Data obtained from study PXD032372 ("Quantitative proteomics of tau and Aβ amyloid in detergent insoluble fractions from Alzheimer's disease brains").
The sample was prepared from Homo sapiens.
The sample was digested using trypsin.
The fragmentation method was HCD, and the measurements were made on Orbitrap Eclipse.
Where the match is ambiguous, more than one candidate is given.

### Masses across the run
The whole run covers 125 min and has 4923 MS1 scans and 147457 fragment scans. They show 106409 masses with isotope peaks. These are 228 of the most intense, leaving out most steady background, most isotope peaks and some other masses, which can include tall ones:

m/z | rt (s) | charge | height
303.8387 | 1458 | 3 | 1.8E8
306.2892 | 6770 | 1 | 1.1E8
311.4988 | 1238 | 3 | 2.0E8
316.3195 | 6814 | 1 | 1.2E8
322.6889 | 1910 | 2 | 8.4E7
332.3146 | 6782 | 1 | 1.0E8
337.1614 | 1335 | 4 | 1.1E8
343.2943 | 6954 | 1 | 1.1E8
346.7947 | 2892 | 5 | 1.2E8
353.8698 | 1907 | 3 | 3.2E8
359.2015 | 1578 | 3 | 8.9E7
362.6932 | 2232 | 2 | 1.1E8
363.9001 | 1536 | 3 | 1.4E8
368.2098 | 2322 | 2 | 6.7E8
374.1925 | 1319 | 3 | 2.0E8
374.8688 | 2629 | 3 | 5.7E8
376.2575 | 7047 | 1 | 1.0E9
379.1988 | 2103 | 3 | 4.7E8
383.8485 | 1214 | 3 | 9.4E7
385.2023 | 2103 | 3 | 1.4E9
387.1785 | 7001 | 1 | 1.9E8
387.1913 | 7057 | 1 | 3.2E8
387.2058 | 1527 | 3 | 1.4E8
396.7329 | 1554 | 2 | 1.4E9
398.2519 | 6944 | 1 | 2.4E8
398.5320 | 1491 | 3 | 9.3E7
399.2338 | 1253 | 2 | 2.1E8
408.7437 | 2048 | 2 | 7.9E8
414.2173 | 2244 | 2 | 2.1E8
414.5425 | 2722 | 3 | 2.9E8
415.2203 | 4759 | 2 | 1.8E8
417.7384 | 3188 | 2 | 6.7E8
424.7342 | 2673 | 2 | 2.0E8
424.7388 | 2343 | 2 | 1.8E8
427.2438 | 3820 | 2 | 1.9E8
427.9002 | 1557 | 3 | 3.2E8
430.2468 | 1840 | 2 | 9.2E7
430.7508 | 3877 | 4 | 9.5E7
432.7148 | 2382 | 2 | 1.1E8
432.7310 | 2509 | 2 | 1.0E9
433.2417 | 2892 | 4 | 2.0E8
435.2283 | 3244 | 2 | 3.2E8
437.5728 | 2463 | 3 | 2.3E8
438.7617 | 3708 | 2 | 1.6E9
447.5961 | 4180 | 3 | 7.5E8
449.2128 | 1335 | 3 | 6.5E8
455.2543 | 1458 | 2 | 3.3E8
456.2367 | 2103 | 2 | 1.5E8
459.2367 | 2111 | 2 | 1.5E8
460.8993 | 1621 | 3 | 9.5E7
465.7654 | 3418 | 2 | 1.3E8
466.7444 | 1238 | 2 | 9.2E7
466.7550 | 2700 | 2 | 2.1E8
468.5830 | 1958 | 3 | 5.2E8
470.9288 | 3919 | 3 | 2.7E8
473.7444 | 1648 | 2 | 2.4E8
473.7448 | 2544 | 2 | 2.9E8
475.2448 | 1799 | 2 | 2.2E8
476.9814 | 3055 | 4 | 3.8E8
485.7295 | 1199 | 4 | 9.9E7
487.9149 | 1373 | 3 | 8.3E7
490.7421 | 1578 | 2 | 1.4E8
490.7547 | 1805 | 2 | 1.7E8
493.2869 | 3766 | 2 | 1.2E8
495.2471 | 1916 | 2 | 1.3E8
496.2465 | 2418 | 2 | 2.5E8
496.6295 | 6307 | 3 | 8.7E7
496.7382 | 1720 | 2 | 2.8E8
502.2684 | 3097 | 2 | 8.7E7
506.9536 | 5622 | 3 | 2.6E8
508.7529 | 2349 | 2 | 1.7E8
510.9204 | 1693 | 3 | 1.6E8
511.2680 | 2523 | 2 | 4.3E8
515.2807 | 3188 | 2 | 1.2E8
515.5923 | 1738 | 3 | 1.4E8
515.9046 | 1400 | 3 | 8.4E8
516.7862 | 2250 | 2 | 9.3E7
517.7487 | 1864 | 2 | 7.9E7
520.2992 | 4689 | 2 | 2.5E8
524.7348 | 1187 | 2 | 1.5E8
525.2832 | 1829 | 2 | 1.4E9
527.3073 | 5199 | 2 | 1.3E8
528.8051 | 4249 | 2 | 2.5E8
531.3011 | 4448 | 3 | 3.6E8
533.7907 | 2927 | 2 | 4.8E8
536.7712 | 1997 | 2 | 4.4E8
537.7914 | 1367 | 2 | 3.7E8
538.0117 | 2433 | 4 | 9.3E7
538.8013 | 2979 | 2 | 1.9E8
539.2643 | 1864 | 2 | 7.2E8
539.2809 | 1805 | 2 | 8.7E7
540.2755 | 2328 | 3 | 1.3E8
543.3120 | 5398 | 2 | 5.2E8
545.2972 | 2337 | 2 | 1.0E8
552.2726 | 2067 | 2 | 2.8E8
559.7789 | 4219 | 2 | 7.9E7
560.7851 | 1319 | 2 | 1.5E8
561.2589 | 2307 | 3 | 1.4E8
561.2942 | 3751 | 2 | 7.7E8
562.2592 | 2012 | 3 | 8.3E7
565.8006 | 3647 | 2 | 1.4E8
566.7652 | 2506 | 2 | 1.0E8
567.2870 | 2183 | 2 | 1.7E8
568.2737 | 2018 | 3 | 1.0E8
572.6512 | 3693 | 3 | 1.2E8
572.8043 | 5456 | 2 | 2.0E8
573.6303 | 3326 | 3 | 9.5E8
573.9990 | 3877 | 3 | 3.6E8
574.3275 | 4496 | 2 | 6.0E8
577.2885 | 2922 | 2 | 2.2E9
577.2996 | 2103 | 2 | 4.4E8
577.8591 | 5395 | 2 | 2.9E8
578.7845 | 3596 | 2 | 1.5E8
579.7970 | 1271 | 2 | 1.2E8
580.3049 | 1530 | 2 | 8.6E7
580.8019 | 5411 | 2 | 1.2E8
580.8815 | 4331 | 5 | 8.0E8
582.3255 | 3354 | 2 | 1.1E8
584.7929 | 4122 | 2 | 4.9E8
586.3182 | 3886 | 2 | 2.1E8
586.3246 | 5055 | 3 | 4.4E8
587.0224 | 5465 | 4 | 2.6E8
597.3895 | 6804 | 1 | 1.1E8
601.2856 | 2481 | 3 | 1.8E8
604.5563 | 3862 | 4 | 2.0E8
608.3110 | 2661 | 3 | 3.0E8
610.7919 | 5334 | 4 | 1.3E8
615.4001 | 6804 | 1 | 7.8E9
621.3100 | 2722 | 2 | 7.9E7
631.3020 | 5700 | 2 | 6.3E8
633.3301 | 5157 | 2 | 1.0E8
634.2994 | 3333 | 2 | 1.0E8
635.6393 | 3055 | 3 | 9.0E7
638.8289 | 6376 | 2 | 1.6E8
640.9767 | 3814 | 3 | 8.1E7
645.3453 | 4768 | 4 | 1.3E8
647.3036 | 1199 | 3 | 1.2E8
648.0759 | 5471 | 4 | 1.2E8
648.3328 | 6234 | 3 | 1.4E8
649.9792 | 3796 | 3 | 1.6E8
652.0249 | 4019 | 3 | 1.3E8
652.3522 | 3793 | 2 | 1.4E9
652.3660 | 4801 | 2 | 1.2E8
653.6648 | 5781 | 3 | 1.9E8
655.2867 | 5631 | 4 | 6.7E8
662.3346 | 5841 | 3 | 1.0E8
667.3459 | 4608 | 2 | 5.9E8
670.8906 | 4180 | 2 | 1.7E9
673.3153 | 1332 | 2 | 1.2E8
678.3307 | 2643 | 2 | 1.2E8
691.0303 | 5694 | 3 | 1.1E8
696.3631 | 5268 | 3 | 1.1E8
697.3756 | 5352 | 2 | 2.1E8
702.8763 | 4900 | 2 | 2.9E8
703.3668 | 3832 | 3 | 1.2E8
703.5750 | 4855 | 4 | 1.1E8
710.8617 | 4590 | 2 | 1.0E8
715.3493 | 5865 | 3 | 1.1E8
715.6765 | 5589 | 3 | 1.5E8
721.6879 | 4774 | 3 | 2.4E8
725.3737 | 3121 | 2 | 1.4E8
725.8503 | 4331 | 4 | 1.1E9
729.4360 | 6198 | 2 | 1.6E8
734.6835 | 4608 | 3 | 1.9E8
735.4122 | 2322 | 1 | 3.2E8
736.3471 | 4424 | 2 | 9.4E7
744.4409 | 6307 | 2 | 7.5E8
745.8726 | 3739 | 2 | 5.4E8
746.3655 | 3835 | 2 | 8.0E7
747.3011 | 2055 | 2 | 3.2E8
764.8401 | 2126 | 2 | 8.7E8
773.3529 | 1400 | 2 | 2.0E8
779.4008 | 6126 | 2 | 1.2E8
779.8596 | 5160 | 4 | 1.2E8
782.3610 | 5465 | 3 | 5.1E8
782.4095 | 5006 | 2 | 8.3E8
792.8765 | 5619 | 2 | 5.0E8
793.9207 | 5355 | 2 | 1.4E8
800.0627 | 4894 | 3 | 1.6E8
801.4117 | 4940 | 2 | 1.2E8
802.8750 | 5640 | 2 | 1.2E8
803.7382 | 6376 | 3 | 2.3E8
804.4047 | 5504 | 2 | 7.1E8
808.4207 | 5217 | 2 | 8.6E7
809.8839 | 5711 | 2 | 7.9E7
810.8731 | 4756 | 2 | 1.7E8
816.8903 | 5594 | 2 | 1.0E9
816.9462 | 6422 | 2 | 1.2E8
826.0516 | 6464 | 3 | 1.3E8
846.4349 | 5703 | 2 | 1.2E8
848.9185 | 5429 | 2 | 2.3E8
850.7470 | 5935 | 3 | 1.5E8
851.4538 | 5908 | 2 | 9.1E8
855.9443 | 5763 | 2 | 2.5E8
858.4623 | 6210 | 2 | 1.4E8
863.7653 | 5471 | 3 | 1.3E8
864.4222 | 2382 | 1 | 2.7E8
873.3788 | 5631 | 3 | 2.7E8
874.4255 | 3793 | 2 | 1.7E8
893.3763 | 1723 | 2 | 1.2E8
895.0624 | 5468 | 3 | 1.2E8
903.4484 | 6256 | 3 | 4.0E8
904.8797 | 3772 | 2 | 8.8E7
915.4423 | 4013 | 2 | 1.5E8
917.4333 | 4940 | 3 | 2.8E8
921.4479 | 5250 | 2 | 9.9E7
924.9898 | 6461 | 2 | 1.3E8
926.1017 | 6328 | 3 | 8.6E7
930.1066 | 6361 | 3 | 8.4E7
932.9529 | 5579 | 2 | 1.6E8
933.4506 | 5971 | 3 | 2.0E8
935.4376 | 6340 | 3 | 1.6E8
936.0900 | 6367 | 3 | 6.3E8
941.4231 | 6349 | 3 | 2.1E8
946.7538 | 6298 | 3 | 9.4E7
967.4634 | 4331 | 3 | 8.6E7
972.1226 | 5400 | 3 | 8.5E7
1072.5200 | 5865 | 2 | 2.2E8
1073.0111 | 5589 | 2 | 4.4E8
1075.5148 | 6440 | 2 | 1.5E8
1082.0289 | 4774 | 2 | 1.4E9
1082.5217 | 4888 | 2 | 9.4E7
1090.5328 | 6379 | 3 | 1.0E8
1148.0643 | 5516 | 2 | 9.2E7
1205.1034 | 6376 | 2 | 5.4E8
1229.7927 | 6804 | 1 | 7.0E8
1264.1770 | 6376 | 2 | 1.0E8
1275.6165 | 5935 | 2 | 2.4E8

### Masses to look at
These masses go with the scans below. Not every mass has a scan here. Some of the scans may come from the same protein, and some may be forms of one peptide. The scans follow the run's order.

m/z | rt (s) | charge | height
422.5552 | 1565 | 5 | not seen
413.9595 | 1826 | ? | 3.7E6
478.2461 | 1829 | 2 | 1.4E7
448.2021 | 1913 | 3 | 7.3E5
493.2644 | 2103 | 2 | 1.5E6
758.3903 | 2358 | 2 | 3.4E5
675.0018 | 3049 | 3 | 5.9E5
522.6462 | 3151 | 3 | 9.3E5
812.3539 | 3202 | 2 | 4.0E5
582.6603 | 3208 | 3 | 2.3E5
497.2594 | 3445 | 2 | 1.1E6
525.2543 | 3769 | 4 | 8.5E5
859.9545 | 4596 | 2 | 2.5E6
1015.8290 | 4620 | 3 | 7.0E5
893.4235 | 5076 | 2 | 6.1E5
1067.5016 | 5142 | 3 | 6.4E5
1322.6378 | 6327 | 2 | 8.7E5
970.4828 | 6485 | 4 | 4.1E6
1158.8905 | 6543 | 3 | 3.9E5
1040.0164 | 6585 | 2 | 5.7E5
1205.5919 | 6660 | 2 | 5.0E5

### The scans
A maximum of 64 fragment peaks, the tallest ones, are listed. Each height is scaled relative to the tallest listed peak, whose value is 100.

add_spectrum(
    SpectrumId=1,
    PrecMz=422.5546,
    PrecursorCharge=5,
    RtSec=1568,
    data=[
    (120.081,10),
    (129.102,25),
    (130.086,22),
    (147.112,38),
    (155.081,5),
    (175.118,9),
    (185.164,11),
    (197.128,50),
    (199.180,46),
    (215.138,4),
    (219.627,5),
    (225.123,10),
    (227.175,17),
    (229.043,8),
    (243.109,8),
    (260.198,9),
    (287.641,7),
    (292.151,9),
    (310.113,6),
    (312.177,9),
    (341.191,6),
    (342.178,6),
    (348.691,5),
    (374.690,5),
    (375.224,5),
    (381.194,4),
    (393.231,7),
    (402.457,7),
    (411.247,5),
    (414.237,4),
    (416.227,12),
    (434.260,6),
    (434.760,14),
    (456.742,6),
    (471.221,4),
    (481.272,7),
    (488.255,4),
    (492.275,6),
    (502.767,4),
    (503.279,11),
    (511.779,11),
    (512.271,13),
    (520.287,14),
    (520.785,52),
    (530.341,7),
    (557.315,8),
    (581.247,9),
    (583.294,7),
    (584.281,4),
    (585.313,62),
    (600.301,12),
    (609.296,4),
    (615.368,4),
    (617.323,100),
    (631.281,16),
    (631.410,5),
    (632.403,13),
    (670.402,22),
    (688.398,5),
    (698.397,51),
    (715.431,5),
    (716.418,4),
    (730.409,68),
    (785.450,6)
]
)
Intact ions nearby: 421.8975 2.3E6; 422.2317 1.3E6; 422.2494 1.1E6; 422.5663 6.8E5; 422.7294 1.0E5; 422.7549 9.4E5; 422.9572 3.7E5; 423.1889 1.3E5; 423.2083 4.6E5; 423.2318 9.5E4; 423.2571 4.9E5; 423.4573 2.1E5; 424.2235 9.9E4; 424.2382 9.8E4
Candidate: unassigned

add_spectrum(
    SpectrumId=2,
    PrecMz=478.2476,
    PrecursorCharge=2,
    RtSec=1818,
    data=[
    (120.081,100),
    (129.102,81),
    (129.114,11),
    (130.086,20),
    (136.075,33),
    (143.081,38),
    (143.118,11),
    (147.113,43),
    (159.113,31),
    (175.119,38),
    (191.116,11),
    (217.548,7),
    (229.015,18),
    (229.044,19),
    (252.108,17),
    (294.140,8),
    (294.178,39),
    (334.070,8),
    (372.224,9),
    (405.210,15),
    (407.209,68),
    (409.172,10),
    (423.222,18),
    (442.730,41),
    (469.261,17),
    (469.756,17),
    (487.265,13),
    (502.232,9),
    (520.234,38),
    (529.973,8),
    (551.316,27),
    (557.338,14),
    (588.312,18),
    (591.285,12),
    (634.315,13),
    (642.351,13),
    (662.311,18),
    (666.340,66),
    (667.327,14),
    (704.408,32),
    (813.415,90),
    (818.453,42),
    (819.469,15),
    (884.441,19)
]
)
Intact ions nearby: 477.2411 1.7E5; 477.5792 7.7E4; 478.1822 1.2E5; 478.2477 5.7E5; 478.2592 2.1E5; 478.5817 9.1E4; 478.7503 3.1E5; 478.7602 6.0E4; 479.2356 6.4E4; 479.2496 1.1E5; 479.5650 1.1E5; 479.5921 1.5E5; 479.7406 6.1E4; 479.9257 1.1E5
Candidate: AAFDKEFK (confidence 99%)
Assigned peaks:
m/z 120.081: imm F
m/z 813.415: y(6)
m/z 129.102: y(1)-H2O
m/z 407.209: y(6)^2+
m/z 666.340: y(5)
m/z 147.113: y(1)
m/z 442.730: y(7)^2+
m/z 294.178: y(2)
m/z 143.081: b(2)
m/z 520.234: int FDKE
m/z 551.316: y(4)
m/z 130.086: y(1)-NH3
m/z 884.441: y(7)
m/z 423.222: y(3)
m/z 662.311: b(6)
m/z 405.210: y(3)-H2O
m/z 634.315: a(6)

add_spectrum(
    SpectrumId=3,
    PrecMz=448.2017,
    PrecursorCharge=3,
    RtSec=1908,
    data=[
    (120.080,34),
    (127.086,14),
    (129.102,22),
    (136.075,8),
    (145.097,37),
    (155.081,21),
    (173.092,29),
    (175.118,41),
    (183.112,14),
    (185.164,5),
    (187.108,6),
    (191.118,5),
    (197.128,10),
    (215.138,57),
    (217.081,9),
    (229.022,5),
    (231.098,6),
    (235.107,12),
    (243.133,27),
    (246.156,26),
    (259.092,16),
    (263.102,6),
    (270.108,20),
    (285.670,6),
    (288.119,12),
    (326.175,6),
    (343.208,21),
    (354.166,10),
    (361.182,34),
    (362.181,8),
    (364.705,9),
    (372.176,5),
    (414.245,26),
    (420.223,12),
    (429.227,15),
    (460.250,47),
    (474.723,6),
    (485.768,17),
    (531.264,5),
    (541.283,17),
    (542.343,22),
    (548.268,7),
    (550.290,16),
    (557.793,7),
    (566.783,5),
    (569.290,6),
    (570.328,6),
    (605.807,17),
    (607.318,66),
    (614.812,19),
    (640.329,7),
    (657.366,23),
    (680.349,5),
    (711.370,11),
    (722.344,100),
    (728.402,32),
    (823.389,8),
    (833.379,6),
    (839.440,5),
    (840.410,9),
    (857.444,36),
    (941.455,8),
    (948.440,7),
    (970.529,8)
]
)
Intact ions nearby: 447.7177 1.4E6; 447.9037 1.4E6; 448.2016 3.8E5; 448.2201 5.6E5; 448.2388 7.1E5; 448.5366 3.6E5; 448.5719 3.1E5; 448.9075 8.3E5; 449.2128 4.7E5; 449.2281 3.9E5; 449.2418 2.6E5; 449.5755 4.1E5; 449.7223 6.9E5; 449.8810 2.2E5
Candidate: SC[+57.0215]GPTEAAHWAR (confidence 90%)
Assigned peaks:
m/z 175.118: y(1)
m/z 246.156: y(2)
m/z 711.370: y(6)
m/z 840.410: y(7)
m/z 823.389: y(7)-NH3
m/z 941.455: y(8)
m/z 640.329: y(5)
m/z 548.268: y(10)^2+
m/z 569.290: y(4)

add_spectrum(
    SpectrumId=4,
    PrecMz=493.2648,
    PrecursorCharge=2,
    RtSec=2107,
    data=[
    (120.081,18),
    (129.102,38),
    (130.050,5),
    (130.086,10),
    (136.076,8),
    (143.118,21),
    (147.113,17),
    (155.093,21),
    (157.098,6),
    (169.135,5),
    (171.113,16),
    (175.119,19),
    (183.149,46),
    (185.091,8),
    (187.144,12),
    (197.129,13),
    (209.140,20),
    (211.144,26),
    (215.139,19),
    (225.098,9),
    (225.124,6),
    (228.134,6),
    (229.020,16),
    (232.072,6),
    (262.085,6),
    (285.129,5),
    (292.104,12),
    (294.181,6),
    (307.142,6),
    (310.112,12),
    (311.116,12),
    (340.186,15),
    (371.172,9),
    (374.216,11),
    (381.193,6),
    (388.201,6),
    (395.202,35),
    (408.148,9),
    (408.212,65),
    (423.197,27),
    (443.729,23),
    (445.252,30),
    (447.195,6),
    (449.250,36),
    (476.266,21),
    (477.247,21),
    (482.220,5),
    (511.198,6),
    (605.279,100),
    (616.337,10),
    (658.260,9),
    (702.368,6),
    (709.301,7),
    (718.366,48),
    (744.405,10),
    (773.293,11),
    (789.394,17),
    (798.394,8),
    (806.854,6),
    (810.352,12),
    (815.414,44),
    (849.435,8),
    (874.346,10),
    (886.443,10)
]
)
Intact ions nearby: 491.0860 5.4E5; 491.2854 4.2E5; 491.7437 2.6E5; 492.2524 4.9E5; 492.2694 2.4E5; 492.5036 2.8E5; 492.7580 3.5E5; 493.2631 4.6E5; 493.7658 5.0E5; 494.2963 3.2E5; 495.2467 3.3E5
Candidate: VAPLC[+57.0215]AAAGR (confidence 99%)
Assigned peaks:
m/z 605.279: y(6)
m/z 408.212: y(8)^2+
m/z 718.366: y(7)
m/z 815.414: y(8)
m/z 445.252: y(5)
m/z 443.729: y(9)^2+
m/z 143.118: a(2)
m/z 175.119: y(1)
m/z 171.113: b(2)
m/z 374.216: y(4)
m/z 886.443: y(9)
m/z 371.172: int PLC[+57.0215]
m/z 798.394: y(8)-NH3

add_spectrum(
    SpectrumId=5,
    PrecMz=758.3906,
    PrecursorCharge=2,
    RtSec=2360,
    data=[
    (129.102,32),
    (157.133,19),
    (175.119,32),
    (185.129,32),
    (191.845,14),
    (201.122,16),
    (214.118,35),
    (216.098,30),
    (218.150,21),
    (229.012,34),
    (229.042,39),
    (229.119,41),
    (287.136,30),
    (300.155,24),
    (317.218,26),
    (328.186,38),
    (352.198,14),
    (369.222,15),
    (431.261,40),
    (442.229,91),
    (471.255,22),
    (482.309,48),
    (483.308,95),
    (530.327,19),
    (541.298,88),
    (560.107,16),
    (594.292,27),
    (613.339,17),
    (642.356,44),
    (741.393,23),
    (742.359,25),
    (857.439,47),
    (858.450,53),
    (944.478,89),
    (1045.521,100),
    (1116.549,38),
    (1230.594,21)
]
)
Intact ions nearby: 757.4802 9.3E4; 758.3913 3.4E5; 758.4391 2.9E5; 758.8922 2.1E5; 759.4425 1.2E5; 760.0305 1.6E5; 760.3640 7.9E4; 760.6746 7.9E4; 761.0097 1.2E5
Candidate: AITNATSGGTPEQIR (confidence 99%)
Assigned peaks:
m/z 1045.521: y(10)
m/z 944.478: y(9)
m/z 857.439: y(8)
m/z 642.356: y(5)
m/z 1116.549: y(11)
m/z 175.119: y(1)
m/z 185.129: b(2)
m/z 287.136: int TNA
m/z 216.098: int GGT
m/z 471.255: b(5)
m/z 1230.594: y(12)
m/z 157.133: a(2)

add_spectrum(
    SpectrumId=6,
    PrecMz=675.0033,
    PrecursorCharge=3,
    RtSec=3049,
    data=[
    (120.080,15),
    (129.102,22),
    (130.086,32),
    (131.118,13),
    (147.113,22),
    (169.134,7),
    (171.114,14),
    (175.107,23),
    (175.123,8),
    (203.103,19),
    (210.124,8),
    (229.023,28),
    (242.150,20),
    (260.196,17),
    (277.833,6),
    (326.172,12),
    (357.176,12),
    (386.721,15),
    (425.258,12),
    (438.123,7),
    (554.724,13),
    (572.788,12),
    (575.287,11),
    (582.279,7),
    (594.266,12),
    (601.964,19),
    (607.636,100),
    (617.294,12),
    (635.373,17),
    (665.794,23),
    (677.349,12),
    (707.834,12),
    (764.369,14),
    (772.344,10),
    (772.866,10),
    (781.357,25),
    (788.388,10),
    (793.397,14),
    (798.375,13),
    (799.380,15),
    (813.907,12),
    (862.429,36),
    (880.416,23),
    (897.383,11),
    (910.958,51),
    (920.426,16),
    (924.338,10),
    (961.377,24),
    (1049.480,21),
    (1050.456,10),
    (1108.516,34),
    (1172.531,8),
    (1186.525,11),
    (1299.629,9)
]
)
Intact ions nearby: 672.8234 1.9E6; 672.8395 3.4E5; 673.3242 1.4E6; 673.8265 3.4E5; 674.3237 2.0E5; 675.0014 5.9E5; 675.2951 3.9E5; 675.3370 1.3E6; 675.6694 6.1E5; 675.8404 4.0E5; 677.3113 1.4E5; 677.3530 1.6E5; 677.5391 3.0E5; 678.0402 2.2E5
Candidate: TTPPVEVLHENESGGSEIK (confidence 99%)
Assigned peaks:
m/z 607.636: y(17)^3+
m/z 910.958: y(17)^2+
m/z 862.429: y(16)^2+
m/z 130.086: y(1)-NH3
m/z 175.107: a(2)
m/z 147.113: y(1)
m/z 129.102: y(1)-H2O
m/z 1049.480: y(10)
m/z 203.103: b(2)
m/z 635.373: int PPVEVL
m/z 260.196: y(2)
m/z 920.426: y(9)
m/z 764.369: y(14)^2+
m/z 326.172: int PVE
m/z 813.907: y(15)^2+
m/z 677.349: y(7)
m/z 575.287: y(16)^3+
m/z 1186.525: y(11)
m/z 788.388: y(8)-H2O
m/z 1299.629: y(12)

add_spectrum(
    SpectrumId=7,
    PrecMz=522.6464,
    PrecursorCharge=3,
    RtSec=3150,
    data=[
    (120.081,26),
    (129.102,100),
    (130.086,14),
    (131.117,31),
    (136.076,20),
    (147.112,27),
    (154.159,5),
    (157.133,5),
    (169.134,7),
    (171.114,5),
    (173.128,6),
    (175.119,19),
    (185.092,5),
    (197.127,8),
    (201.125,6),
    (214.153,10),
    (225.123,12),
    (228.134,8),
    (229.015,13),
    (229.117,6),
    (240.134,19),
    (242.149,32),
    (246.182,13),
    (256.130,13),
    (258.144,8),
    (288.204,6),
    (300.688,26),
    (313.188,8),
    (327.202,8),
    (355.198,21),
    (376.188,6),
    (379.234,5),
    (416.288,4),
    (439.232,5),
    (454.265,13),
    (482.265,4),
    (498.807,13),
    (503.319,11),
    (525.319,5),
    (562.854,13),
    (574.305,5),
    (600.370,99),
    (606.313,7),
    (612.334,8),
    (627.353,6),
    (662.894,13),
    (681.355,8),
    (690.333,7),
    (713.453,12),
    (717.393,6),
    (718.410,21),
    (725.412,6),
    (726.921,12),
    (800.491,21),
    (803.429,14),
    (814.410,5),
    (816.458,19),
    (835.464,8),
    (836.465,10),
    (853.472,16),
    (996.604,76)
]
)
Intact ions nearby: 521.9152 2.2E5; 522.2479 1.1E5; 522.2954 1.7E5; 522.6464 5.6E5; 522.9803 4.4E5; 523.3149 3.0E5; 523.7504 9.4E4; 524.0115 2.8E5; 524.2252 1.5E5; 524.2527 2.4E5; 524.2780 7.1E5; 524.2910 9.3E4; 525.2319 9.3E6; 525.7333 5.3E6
Candidate: IQAEKPVSIPSAVVK (confidence 99%)
Assigned peaks:
m/z 129.102: y(1)-H2O
m/z 600.370: y(6)
m/z 996.604: y(10)
m/z 242.149: b(2)
m/z 147.112: y(1)
m/z 300.688: y(6)^2+
m/z 355.198: int EKP
m/z 718.410: y(14)-NH3^2+
m/z 800.491: y(8)
m/z 240.134: int EK-H2O
m/z 853.472: b(8)
m/z 130.086: y(1)-NH3
m/z 562.854: y(11)^2+
m/z 256.130: int PSA
m/z 454.265: int EKPV
m/z 662.894: y(13)^2+
m/z 498.807: y(10)^2+
m/z 246.182: y(2)
m/z 225.123: b(2)-NH3
m/z 713.453: y(7)
m/z 726.921: y(14)^2+
m/z 503.319: y(5)
m/z 214.153: a(2)
m/z 258.144: int EK
m/z 835.464: b(8)-H2O
m/z 313.188: b(3)
m/z 197.127: int PV
m/z 169.134: int PV-CO
m/z 201.125: int SI
m/z 173.128: y(3)^2+
m/z 185.092: int PS
m/z 171.114: int AV
m/z 416.288: y(4)

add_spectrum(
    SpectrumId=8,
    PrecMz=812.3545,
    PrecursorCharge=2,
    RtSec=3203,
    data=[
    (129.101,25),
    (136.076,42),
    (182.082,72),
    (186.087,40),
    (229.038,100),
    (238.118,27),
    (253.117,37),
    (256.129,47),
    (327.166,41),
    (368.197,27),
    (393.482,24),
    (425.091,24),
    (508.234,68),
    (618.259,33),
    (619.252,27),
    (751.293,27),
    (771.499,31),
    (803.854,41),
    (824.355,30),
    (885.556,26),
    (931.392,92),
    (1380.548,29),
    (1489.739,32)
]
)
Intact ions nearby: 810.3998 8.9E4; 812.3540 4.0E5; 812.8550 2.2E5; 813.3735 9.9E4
Candidate: GQPGNAYDGAGQPSAAY (confidence 90%)
Assigned peaks:
m/z 931.392: b(10)
m/z 182.082: y(1)
m/z 508.234: y(5)
m/z 256.129: int PSA
m/z 136.076: imm Y
m/z 803.854: p-NH3^2+
m/z 327.166: int PSAA
m/z 186.087: b(2)
m/z 253.117: y(2)
m/z 238.118: int PSA-H2O

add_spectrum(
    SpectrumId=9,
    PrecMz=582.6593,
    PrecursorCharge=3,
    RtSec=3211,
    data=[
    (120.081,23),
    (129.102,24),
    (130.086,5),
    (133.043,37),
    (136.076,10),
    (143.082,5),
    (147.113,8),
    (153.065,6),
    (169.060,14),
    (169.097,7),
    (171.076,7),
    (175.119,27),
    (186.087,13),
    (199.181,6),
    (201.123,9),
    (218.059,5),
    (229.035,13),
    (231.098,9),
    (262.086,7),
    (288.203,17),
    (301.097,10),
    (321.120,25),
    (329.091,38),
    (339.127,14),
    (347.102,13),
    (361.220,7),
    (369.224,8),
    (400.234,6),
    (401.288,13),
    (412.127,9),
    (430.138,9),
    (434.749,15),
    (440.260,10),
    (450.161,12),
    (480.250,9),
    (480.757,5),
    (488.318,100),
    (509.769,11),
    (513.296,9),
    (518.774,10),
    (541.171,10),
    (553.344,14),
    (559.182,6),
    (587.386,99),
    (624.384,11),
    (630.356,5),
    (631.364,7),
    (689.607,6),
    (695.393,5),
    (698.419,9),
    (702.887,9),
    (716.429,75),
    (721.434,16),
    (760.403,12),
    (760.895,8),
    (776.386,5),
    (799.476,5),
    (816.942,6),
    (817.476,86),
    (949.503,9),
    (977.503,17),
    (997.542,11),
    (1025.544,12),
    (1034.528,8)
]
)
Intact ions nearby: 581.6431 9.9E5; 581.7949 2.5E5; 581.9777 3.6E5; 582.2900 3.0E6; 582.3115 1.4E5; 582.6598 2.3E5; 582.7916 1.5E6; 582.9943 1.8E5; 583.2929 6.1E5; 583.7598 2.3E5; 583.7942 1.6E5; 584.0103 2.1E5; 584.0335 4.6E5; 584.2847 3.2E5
Candidate: LLDSRPAGSGAPALAPPR (confidence 90%)
Assigned peaks:
m/z 175.119: y(1)
m/z 721.434: y(7)
m/z 553.344: y(5)
m/z 760.403: y(16)^2+
m/z 1025.544: b(11)
m/z 624.384: y(6)
m/z 997.542: a(11)
m/z 440.260: y(4)
m/z 702.887: y(15)^2+
m/z 369.224: y(3)
m/z 361.220: y(7)^2+
m/z 199.181: a(2)
m/z 816.942: y(17)^2+
Looks chimeric with: EGC[+57.0215]TEVSLLR, 2+, precursor 582.29. Ions: y(2) 288.203, b(3) 347.102, y(3) 401.288, y(4) 488.318, y(5) 587.386, y(6) 716.429, y(7) 817.476, y(8) 977.503, y(9) 1034.528

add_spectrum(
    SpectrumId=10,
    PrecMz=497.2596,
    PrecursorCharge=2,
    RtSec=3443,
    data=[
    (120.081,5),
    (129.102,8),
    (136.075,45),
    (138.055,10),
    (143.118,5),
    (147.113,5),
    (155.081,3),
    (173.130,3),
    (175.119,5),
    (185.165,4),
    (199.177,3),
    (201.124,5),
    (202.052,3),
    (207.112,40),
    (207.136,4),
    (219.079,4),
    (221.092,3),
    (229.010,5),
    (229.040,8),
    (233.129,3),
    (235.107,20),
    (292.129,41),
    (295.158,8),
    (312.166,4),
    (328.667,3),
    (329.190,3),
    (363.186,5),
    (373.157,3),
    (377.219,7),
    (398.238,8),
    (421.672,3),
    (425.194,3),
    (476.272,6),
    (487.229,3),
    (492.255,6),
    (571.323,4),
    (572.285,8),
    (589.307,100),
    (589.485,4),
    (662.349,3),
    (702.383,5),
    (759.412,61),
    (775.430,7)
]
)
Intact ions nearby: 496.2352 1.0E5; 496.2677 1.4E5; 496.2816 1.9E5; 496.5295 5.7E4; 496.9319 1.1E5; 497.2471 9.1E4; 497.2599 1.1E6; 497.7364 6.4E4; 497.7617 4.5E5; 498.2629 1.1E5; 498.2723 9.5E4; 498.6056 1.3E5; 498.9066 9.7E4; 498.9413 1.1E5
Candidate: AYGLPYGPR (confidence 99%)
Assigned peaks:
m/z 589.307: y(5)
m/z 759.412: y(7)
m/z 136.075: imm Y
m/z 292.129: b(3)
m/z 207.112: a(2)
m/z 235.107: b(2)
m/z 572.285: y(5)-NH3
m/z 295.158: y(5)^2+
m/z 492.255: y(4)
m/z 175.119: y(1)
m/z 312.166: y(3)-NH3
m/z 221.092: int YG
m/z 155.081: int GP
m/z 329.190: y(3)

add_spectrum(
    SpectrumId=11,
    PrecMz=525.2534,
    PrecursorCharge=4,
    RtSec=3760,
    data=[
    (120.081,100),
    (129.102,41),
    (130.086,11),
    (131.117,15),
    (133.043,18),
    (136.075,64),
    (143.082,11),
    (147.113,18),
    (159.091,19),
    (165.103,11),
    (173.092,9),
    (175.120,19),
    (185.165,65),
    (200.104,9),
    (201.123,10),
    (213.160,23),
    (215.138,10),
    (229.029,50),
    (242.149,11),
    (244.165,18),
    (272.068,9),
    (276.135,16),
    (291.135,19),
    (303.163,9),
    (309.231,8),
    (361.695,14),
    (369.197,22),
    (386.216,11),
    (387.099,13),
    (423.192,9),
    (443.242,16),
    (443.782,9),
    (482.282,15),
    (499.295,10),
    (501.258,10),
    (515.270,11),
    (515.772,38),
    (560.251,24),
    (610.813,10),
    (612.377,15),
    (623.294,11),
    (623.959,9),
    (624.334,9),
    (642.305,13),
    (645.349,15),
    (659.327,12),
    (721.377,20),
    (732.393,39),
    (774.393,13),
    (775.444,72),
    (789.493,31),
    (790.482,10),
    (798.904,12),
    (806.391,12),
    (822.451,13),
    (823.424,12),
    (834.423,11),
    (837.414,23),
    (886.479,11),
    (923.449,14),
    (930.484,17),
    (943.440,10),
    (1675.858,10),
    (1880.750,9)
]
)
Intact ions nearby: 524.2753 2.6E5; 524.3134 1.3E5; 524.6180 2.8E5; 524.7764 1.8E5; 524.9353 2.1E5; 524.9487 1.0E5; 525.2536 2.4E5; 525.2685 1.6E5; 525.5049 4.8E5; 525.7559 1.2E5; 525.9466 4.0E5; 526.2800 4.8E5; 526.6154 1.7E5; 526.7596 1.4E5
Candidate: VIEC[+57.0215]DVVKDYAFVHM[+15.9949]EK (confidence 99%)
Assigned peaks:
m/z 120.081: imm F
m/z 185.165: a(2)
m/z 136.075: imm Y
m/z 129.102: y(1)-H2O
m/z 560.251: y(4)
m/z 213.160: b(2)
m/z 147.113: y(1)
m/z 133.043: imm C(cam)
m/z 642.305: y(10)^2+
m/z 659.327: y(5)
m/z 798.904: y(13)^2+
m/z 806.391: y(6)
m/z 130.086: y(1)-NH3
m/z 943.440: y(15)^2+
m/z 423.192: y(3)

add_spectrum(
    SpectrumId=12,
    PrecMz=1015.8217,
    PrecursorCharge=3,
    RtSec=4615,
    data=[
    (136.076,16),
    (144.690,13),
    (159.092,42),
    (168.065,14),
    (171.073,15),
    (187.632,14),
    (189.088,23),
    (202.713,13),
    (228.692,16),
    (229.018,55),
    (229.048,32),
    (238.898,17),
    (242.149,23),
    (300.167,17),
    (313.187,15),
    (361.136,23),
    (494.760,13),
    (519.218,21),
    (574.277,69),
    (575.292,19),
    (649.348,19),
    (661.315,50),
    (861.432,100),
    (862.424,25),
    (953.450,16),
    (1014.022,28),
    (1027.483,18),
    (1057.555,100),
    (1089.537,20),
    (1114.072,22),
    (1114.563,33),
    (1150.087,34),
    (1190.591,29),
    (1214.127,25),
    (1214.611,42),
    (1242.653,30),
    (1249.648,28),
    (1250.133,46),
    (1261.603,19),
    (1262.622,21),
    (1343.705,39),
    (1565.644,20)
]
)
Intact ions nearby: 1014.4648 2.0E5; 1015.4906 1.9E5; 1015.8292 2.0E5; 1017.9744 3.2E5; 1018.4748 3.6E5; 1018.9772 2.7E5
Candidate: STGDWAEASLQQEN[+0.9840]AITGKPVPDSLNSTK (confidence 60%) / STGDWAEASLQ[+0.9840]QENAITGKPVPDSLNSTK (confidence 10%) / STGDWAEASLQQ[+0.9840]ENAITGKPVPDSLNSTK (confidence 10%)
These differ only in where the modification sits.
Assigned peaks, taking the likeliest candidate:
m/z 1057.555: y(10)
m/z 861.432: y(8)
m/z 1250.133: y(24)^2+
m/z 159.092: y(3)-H2O^2+
m/z 1214.611: y(23)^2+
m/z 1343.705: y(13)
m/z 1150.087: y(22)^2+
m/z 1114.563: y(21)^2+
m/z 1242.653: y(12)
m/z 242.149: int LQ
m/z 361.136: b(4)
m/z 189.088: b(2)
m/z 649.348: y(6)
m/z 171.073: b(2)-H2O

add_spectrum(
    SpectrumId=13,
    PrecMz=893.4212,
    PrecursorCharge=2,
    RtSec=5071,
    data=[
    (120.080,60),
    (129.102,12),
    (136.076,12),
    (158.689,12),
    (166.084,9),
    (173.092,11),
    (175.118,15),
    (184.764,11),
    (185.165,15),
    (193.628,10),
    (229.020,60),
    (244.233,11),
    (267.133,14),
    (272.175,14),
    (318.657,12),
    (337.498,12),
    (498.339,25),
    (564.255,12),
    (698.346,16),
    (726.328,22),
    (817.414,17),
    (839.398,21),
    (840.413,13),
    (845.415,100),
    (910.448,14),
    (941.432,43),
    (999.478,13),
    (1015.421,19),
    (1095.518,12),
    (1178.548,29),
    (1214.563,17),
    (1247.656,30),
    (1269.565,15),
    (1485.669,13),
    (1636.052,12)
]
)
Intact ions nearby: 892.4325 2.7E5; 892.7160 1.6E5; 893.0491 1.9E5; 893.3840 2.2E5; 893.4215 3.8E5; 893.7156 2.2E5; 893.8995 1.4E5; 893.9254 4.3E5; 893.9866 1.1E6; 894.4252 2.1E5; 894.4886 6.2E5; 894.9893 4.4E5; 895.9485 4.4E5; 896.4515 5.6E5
Candidate: KPGAGDTAFPGTGGFSATF (confidence 90%)
Assigned peaks:
m/z 845.415: b(9)
m/z 120.080: imm F
m/z 941.432: y(10)
m/z 817.414: a(9)
m/z 1214.563: b(14)
m/z 698.346: b(8)
m/z 267.133: y(2)
m/z 999.478: b(11)
m/z 1485.669: y(16)-H2O
m/z 166.084: y(1)

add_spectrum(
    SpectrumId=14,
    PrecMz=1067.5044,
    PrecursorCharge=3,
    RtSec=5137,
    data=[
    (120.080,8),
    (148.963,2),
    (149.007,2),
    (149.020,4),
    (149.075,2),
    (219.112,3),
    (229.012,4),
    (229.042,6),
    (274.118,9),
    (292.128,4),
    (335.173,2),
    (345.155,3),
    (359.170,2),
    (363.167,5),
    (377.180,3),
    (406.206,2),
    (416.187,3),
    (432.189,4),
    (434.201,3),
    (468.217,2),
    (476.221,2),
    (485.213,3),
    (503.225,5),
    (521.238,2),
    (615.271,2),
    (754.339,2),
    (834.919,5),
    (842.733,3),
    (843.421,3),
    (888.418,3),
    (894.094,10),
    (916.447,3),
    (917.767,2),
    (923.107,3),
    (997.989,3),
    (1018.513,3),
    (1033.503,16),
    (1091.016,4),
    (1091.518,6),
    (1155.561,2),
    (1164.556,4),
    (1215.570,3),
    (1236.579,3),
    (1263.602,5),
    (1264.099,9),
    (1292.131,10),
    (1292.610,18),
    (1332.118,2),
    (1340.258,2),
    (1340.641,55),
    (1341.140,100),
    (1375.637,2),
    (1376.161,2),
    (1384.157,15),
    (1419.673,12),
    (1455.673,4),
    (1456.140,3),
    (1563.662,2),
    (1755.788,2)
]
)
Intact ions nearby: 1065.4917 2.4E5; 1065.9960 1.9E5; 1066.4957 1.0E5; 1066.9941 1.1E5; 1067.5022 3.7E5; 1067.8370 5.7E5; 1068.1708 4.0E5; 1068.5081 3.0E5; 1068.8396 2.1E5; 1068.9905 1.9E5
Candidate: GSFAASPGPTFDAYYPRPYPSEELSGPSPR (confidence 90%)
Assigned peaks:
m/z 1341.140: y(24)^2+ M+1
m/z 1340.641: y(24)^2+
m/z 1292.610: b(24)-NH3^2+
m/z 1033.503: y(18)^2+
m/z 1384.157: y(25)^2+
m/z 1419.673: y(26)^2+
m/z 1292.131: y(23)^2+
m/z 274.118: b(3)-H2O
m/z 1264.099: y(22)^2+ M+1
m/z 120.080: imm F
m/z 1091.518: y(19)^2+ M+1
m/z 1263.602: y(22)^2+
m/z 503.225: b(6)-H2O
m/z 363.167: b(4)
m/z 834.919: y(15)^2+
m/z 1164.556: y(20)^2+
m/z 292.128: b(3)
m/z 1091.016: y(19)^2+
m/z 1456.140: b(28)-H2O^2+
m/z 997.989: y(17)^2+
m/z 916.447: y(16)^2+
m/z 416.187: b(5)-H2O
m/z 219.112: int FA
m/z 345.155: b(4)-H2O
m/z 377.180: int SFAA
m/z 434.201: b(5)
m/z 1332.118: y(24)-NH3^2+
m/z 1375.637: y(25)-NH3^2+
m/z 521.238: b(6)
m/z 335.173: a(4)
m/z 1155.561: y(11)
m/z 406.206: a(5)
m/z 754.339: b(9)-H2O

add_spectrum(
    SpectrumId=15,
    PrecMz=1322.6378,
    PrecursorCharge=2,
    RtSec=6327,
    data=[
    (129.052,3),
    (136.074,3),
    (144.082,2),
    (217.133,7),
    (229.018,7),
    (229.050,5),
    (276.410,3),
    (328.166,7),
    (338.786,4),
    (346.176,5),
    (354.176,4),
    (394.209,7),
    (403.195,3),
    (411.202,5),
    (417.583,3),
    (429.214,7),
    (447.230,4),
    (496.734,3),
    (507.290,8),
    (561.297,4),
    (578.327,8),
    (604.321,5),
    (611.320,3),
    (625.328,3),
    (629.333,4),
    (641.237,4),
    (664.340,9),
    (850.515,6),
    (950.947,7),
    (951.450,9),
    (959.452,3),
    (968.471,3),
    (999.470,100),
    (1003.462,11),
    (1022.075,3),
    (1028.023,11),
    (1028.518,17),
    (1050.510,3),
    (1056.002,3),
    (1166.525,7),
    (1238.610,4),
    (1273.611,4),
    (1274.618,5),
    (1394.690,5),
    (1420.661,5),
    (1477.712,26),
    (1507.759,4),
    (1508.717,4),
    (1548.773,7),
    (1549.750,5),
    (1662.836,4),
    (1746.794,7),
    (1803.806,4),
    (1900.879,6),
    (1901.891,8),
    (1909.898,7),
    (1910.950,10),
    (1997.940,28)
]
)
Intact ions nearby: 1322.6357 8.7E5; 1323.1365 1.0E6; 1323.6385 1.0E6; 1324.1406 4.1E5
Candidate: SLPFTTPPGPTQFFYTEEPQGFR (confidence 90%)
Assigned peaks:
m/z 999.470: y(17)^2+
m/z 1997.940: y(17)
m/z 951.450: y(16)^2+ M+1
m/z 1901.891: y(16) M+1
m/z 950.947: y(16)^2+
m/z 328.166: int PFT-H2O
m/z 1746.794: y(14)
m/z 1900.879: y(16)
m/z 1420.661: y(11)
m/z 604.321: y(5)
m/z 346.176: int PFT
m/z 629.333: b(6)-H2O
m/z 1803.806: y(15)
m/z 136.074: imm Y

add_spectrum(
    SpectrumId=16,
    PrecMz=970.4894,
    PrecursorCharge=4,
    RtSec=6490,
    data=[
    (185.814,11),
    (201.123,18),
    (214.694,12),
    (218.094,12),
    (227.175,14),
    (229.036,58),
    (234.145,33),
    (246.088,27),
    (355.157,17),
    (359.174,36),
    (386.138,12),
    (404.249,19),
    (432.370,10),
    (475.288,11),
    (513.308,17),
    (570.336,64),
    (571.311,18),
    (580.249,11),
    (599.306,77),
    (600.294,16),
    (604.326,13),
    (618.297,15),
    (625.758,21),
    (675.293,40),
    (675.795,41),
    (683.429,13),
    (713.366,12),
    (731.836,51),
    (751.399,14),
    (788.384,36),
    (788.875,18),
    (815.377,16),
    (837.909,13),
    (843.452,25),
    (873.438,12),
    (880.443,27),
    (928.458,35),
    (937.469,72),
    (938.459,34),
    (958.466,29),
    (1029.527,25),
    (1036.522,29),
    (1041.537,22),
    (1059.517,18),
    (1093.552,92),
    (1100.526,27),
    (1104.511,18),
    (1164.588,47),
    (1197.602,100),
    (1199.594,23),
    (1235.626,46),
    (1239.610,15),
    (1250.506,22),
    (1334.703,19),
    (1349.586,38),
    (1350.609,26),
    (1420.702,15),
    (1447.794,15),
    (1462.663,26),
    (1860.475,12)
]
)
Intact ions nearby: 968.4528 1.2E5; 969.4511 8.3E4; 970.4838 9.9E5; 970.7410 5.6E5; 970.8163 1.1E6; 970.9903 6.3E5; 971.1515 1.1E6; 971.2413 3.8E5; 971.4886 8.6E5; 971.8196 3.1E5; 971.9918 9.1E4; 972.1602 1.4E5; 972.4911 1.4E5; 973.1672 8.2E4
Candidate: SLEQLDELITDLVIDSRPTAGQASEPAADC[+57.0215]LGPQLR (confidence 90%)
Assigned peaks:
m/z 1197.602: y(11)
m/z 599.306: y(11)^2+
m/z 570.336: y(5)
m/z 928.458: b(8)
m/z 958.466: y(8)
m/z 843.452: y(7)
m/z 1029.527: y(9)
m/z 1041.537: b(9)
m/z 201.123: b(2)
m/z 571.311: b(5)
m/z 513.308: y(4)
m/z 815.377: b(7)
m/z 1239.610: b(11)-H2O
m/z 683.429: y(6)

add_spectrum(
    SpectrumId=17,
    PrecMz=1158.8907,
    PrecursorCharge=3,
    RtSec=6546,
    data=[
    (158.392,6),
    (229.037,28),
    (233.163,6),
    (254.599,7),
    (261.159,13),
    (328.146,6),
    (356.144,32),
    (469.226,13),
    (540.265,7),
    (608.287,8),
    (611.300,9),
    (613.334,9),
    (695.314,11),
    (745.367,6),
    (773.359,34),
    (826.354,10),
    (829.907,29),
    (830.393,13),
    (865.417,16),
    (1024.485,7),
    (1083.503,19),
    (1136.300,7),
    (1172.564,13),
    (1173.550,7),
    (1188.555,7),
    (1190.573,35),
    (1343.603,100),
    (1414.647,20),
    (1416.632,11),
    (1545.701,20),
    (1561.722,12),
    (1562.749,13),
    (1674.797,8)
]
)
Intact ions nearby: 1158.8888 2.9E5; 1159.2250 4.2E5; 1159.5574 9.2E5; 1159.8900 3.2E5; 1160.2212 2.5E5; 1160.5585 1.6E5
Candidate: IFVGNVDGADTTPEELAALFAPYGTVMSC[+57.0215]AVMK (confidence 90%)
Assigned peaks:
m/z 1343.603: y(12)
m/z 1190.573: b(12)
m/z 356.144: int PEE
m/z 1414.647: y(13)
m/z 1545.701: b(15)
m/z 1083.503: y(10)
m/z 469.226: int PEEL
m/z 261.159: b(2)
m/z 1172.564: b(12)-H2O
m/z 1561.722: y(14)
m/z 695.314: y(6)
m/z 826.354: y(7)
m/z 613.334: b(6)-NH3
m/z 611.300: int PEELAA
m/z 608.287: y(5)
m/z 1674.797: y(15)
m/z 1173.550: b(12)-NH3
m/z 540.265: int PEELA
m/z 233.163: a(2)

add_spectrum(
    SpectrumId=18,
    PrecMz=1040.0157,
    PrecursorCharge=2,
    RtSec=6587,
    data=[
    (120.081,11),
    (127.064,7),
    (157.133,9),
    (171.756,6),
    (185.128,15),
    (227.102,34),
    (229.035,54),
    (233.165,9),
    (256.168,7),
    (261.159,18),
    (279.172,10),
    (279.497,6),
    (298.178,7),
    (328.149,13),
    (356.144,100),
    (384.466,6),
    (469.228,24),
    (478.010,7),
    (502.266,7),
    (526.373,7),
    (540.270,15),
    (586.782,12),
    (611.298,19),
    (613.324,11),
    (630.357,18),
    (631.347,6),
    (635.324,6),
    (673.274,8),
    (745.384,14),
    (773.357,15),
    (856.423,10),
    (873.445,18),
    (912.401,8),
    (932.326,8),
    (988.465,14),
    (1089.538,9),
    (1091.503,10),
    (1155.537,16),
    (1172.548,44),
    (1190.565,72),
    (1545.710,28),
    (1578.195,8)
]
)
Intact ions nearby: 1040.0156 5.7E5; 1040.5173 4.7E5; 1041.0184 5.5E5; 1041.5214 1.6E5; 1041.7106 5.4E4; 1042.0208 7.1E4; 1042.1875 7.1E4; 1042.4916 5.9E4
Against scan 17, this peptide measures about 1395.63 Da lighter. Recurring here: that scan's b(2), b(12) and b(15). Moved by the same mass: that scan's y(15) to 279.172 (y(2) here).
Candidate: IFVGNVDGADTTPEELAALF (confidence 90%)
Assigned peaks:
m/z 356.144: int PEE
m/z 1190.565: b(12)
m/z 1172.548: b(12)-H2O
m/z 1545.710: b(15)
m/z 469.228: int PEEL
m/z 611.298: int PEELAA
m/z 630.357: b(6)
m/z 261.159: b(2)
m/z 873.445: b(9)
m/z 988.465: b(10)
m/z 745.384: b(7)
m/z 328.149: int TPE
m/z 613.324: b(6)-NH3
m/z 120.081: imm F
m/z 856.423: b(9)-NH3
m/z 279.172: y(2)
m/z 233.165: a(2)
m/z 1089.538: b(11)

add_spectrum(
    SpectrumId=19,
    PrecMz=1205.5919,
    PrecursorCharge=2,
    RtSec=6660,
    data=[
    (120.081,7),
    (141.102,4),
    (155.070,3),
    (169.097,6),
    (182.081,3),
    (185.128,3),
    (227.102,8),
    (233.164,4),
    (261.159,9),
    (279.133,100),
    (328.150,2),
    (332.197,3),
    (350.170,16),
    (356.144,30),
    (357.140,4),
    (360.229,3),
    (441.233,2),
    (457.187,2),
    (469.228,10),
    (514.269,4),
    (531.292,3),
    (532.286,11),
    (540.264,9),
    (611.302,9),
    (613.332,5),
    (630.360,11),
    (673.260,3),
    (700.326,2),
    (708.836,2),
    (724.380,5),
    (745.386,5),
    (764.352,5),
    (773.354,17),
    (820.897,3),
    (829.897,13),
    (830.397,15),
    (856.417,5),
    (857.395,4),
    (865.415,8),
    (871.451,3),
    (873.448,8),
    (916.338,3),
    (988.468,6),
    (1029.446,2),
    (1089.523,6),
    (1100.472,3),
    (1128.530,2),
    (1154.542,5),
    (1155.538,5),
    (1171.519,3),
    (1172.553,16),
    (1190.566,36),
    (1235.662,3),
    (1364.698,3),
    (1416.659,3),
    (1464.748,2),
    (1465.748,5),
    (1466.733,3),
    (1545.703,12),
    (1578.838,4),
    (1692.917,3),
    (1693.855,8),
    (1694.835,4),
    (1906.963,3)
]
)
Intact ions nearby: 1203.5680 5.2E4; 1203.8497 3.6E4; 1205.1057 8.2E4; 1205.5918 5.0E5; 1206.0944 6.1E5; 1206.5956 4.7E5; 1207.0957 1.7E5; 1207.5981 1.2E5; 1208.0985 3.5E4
Compared with scan 18, the neutral mass is about 331.15 Da heavier. Shared peaks include scan 18's b(2), b(6), b(7), b(9), b(10), b(11), b(12) and b(15).
Candidate: IFVGNVDGADTTPEELAALFAPY (confidence 99%)
Assigned peaks:
m/z 279.133: y(2)
m/z 1190.566: b(12)
m/z 356.144: int PEE
m/z 1172.553: b(12)-H2O
m/z 350.170: y(3)
m/z 1545.703: b(15)
m/z 630.360: b(6)
m/z 469.228: int PEEL
m/z 540.264: int PEELA
m/z 261.159: b(2)
m/z 611.302: int PEELAA
m/z 873.448: b(9)
m/z 227.102: int PE
m/z 120.081: imm F
m/z 988.468: b(10)
m/z 169.097: int AP
m/z 1089.523: b(11)
m/z 745.386: b(7)
m/z 613.332: b(6)-NH3
m/z 856.417: b(9)-NH3
m/z 233.164: a(2)
m/z 514.269: b(5)-NH3
m/z 141.102: int AP-CO
m/z 531.292: b(5)
m/z 1416.659: b(14)
m/z 182.081: y(1)
m/z 185.128: int LA
m/z 360.229: b(3)
m/z 332.197: int ALF
m/z 328.150: int TPE

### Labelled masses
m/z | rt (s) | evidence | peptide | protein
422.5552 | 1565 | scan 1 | no label | -
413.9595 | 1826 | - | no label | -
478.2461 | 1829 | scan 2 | AAFDKEFK | RTN3
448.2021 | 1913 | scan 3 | SC[+57.0215]GPTEAAHWAR | AJM1
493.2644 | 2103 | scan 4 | VAPLC[+57.0215]AAAGR | AJM1
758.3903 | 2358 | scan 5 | AITNATSGGTPEQIR | KPNA6 (or a close relative)
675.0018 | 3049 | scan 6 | TTPPVEVLHENESGGSEIK | RTN3
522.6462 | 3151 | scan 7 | IQAEKPVSIPSAVVK | RTN3
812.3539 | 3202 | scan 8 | GQPGNAYDGAGQPSAAY | RBM14
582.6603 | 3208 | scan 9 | LLDSRPAGSGAPALAPPR | AJM1
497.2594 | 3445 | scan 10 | AYGLPYGPR | AJM1
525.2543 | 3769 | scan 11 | VIEC[+57.0215]DVVKDYAFVHM[+15.9949]EK | RBM14
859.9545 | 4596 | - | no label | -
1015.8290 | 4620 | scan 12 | STGDWAEASLQQEN[+0.9840]AITGKPVPDSLNSTK (site uncertain) | RTN3
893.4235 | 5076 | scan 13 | KPGAGDTAFPGTGGFSATF | RBM14
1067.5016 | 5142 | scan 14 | GSFAASPGPTFDAYYPRPYPSEELSGPSPR | AJM1
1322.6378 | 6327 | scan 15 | SLPFTTPPGPTQFFYTEEPQGFR | AJM1
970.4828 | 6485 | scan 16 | SLEQLDELITDLVIDSRPTAGQASEPAADC[+57.0215]LGPQLR | AJM1
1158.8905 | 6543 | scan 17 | IFVGNVDGADTTPEELAALFAPYGTVMSC[+57.0215]AVMK | RBM14
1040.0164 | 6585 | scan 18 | IFVGNVDGADTTPEELAALF | RBM14
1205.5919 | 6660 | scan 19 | IFVGNVDGADTTPEELAALFAPY | RBM14

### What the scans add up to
- Scans 2, 6, 7 and 12: 4 peptides of Reticulon-3 (RTN3, O95197). These scans cover residues 255-262, 401-429, 519-533 and 686-704 of its 1032 residues.
- Scans 3, 4, 9, 10, 14, 15 and 16: 7 peptides of Apical junction component 1 homolog (AJM1, C9J069). These scans cover residues 161-170, 206-217, 269-321, 351-359, 576-611 and 613-630 of its 976 residues.
- Scans 8, 11, 13, 17, 18 and 19: 6 peptides of RNA-binding protein 14 (RBM14, Q96PK6). These scans cover residues 3-35, 105-121, 167-185 and 542-558 of its 669 residues.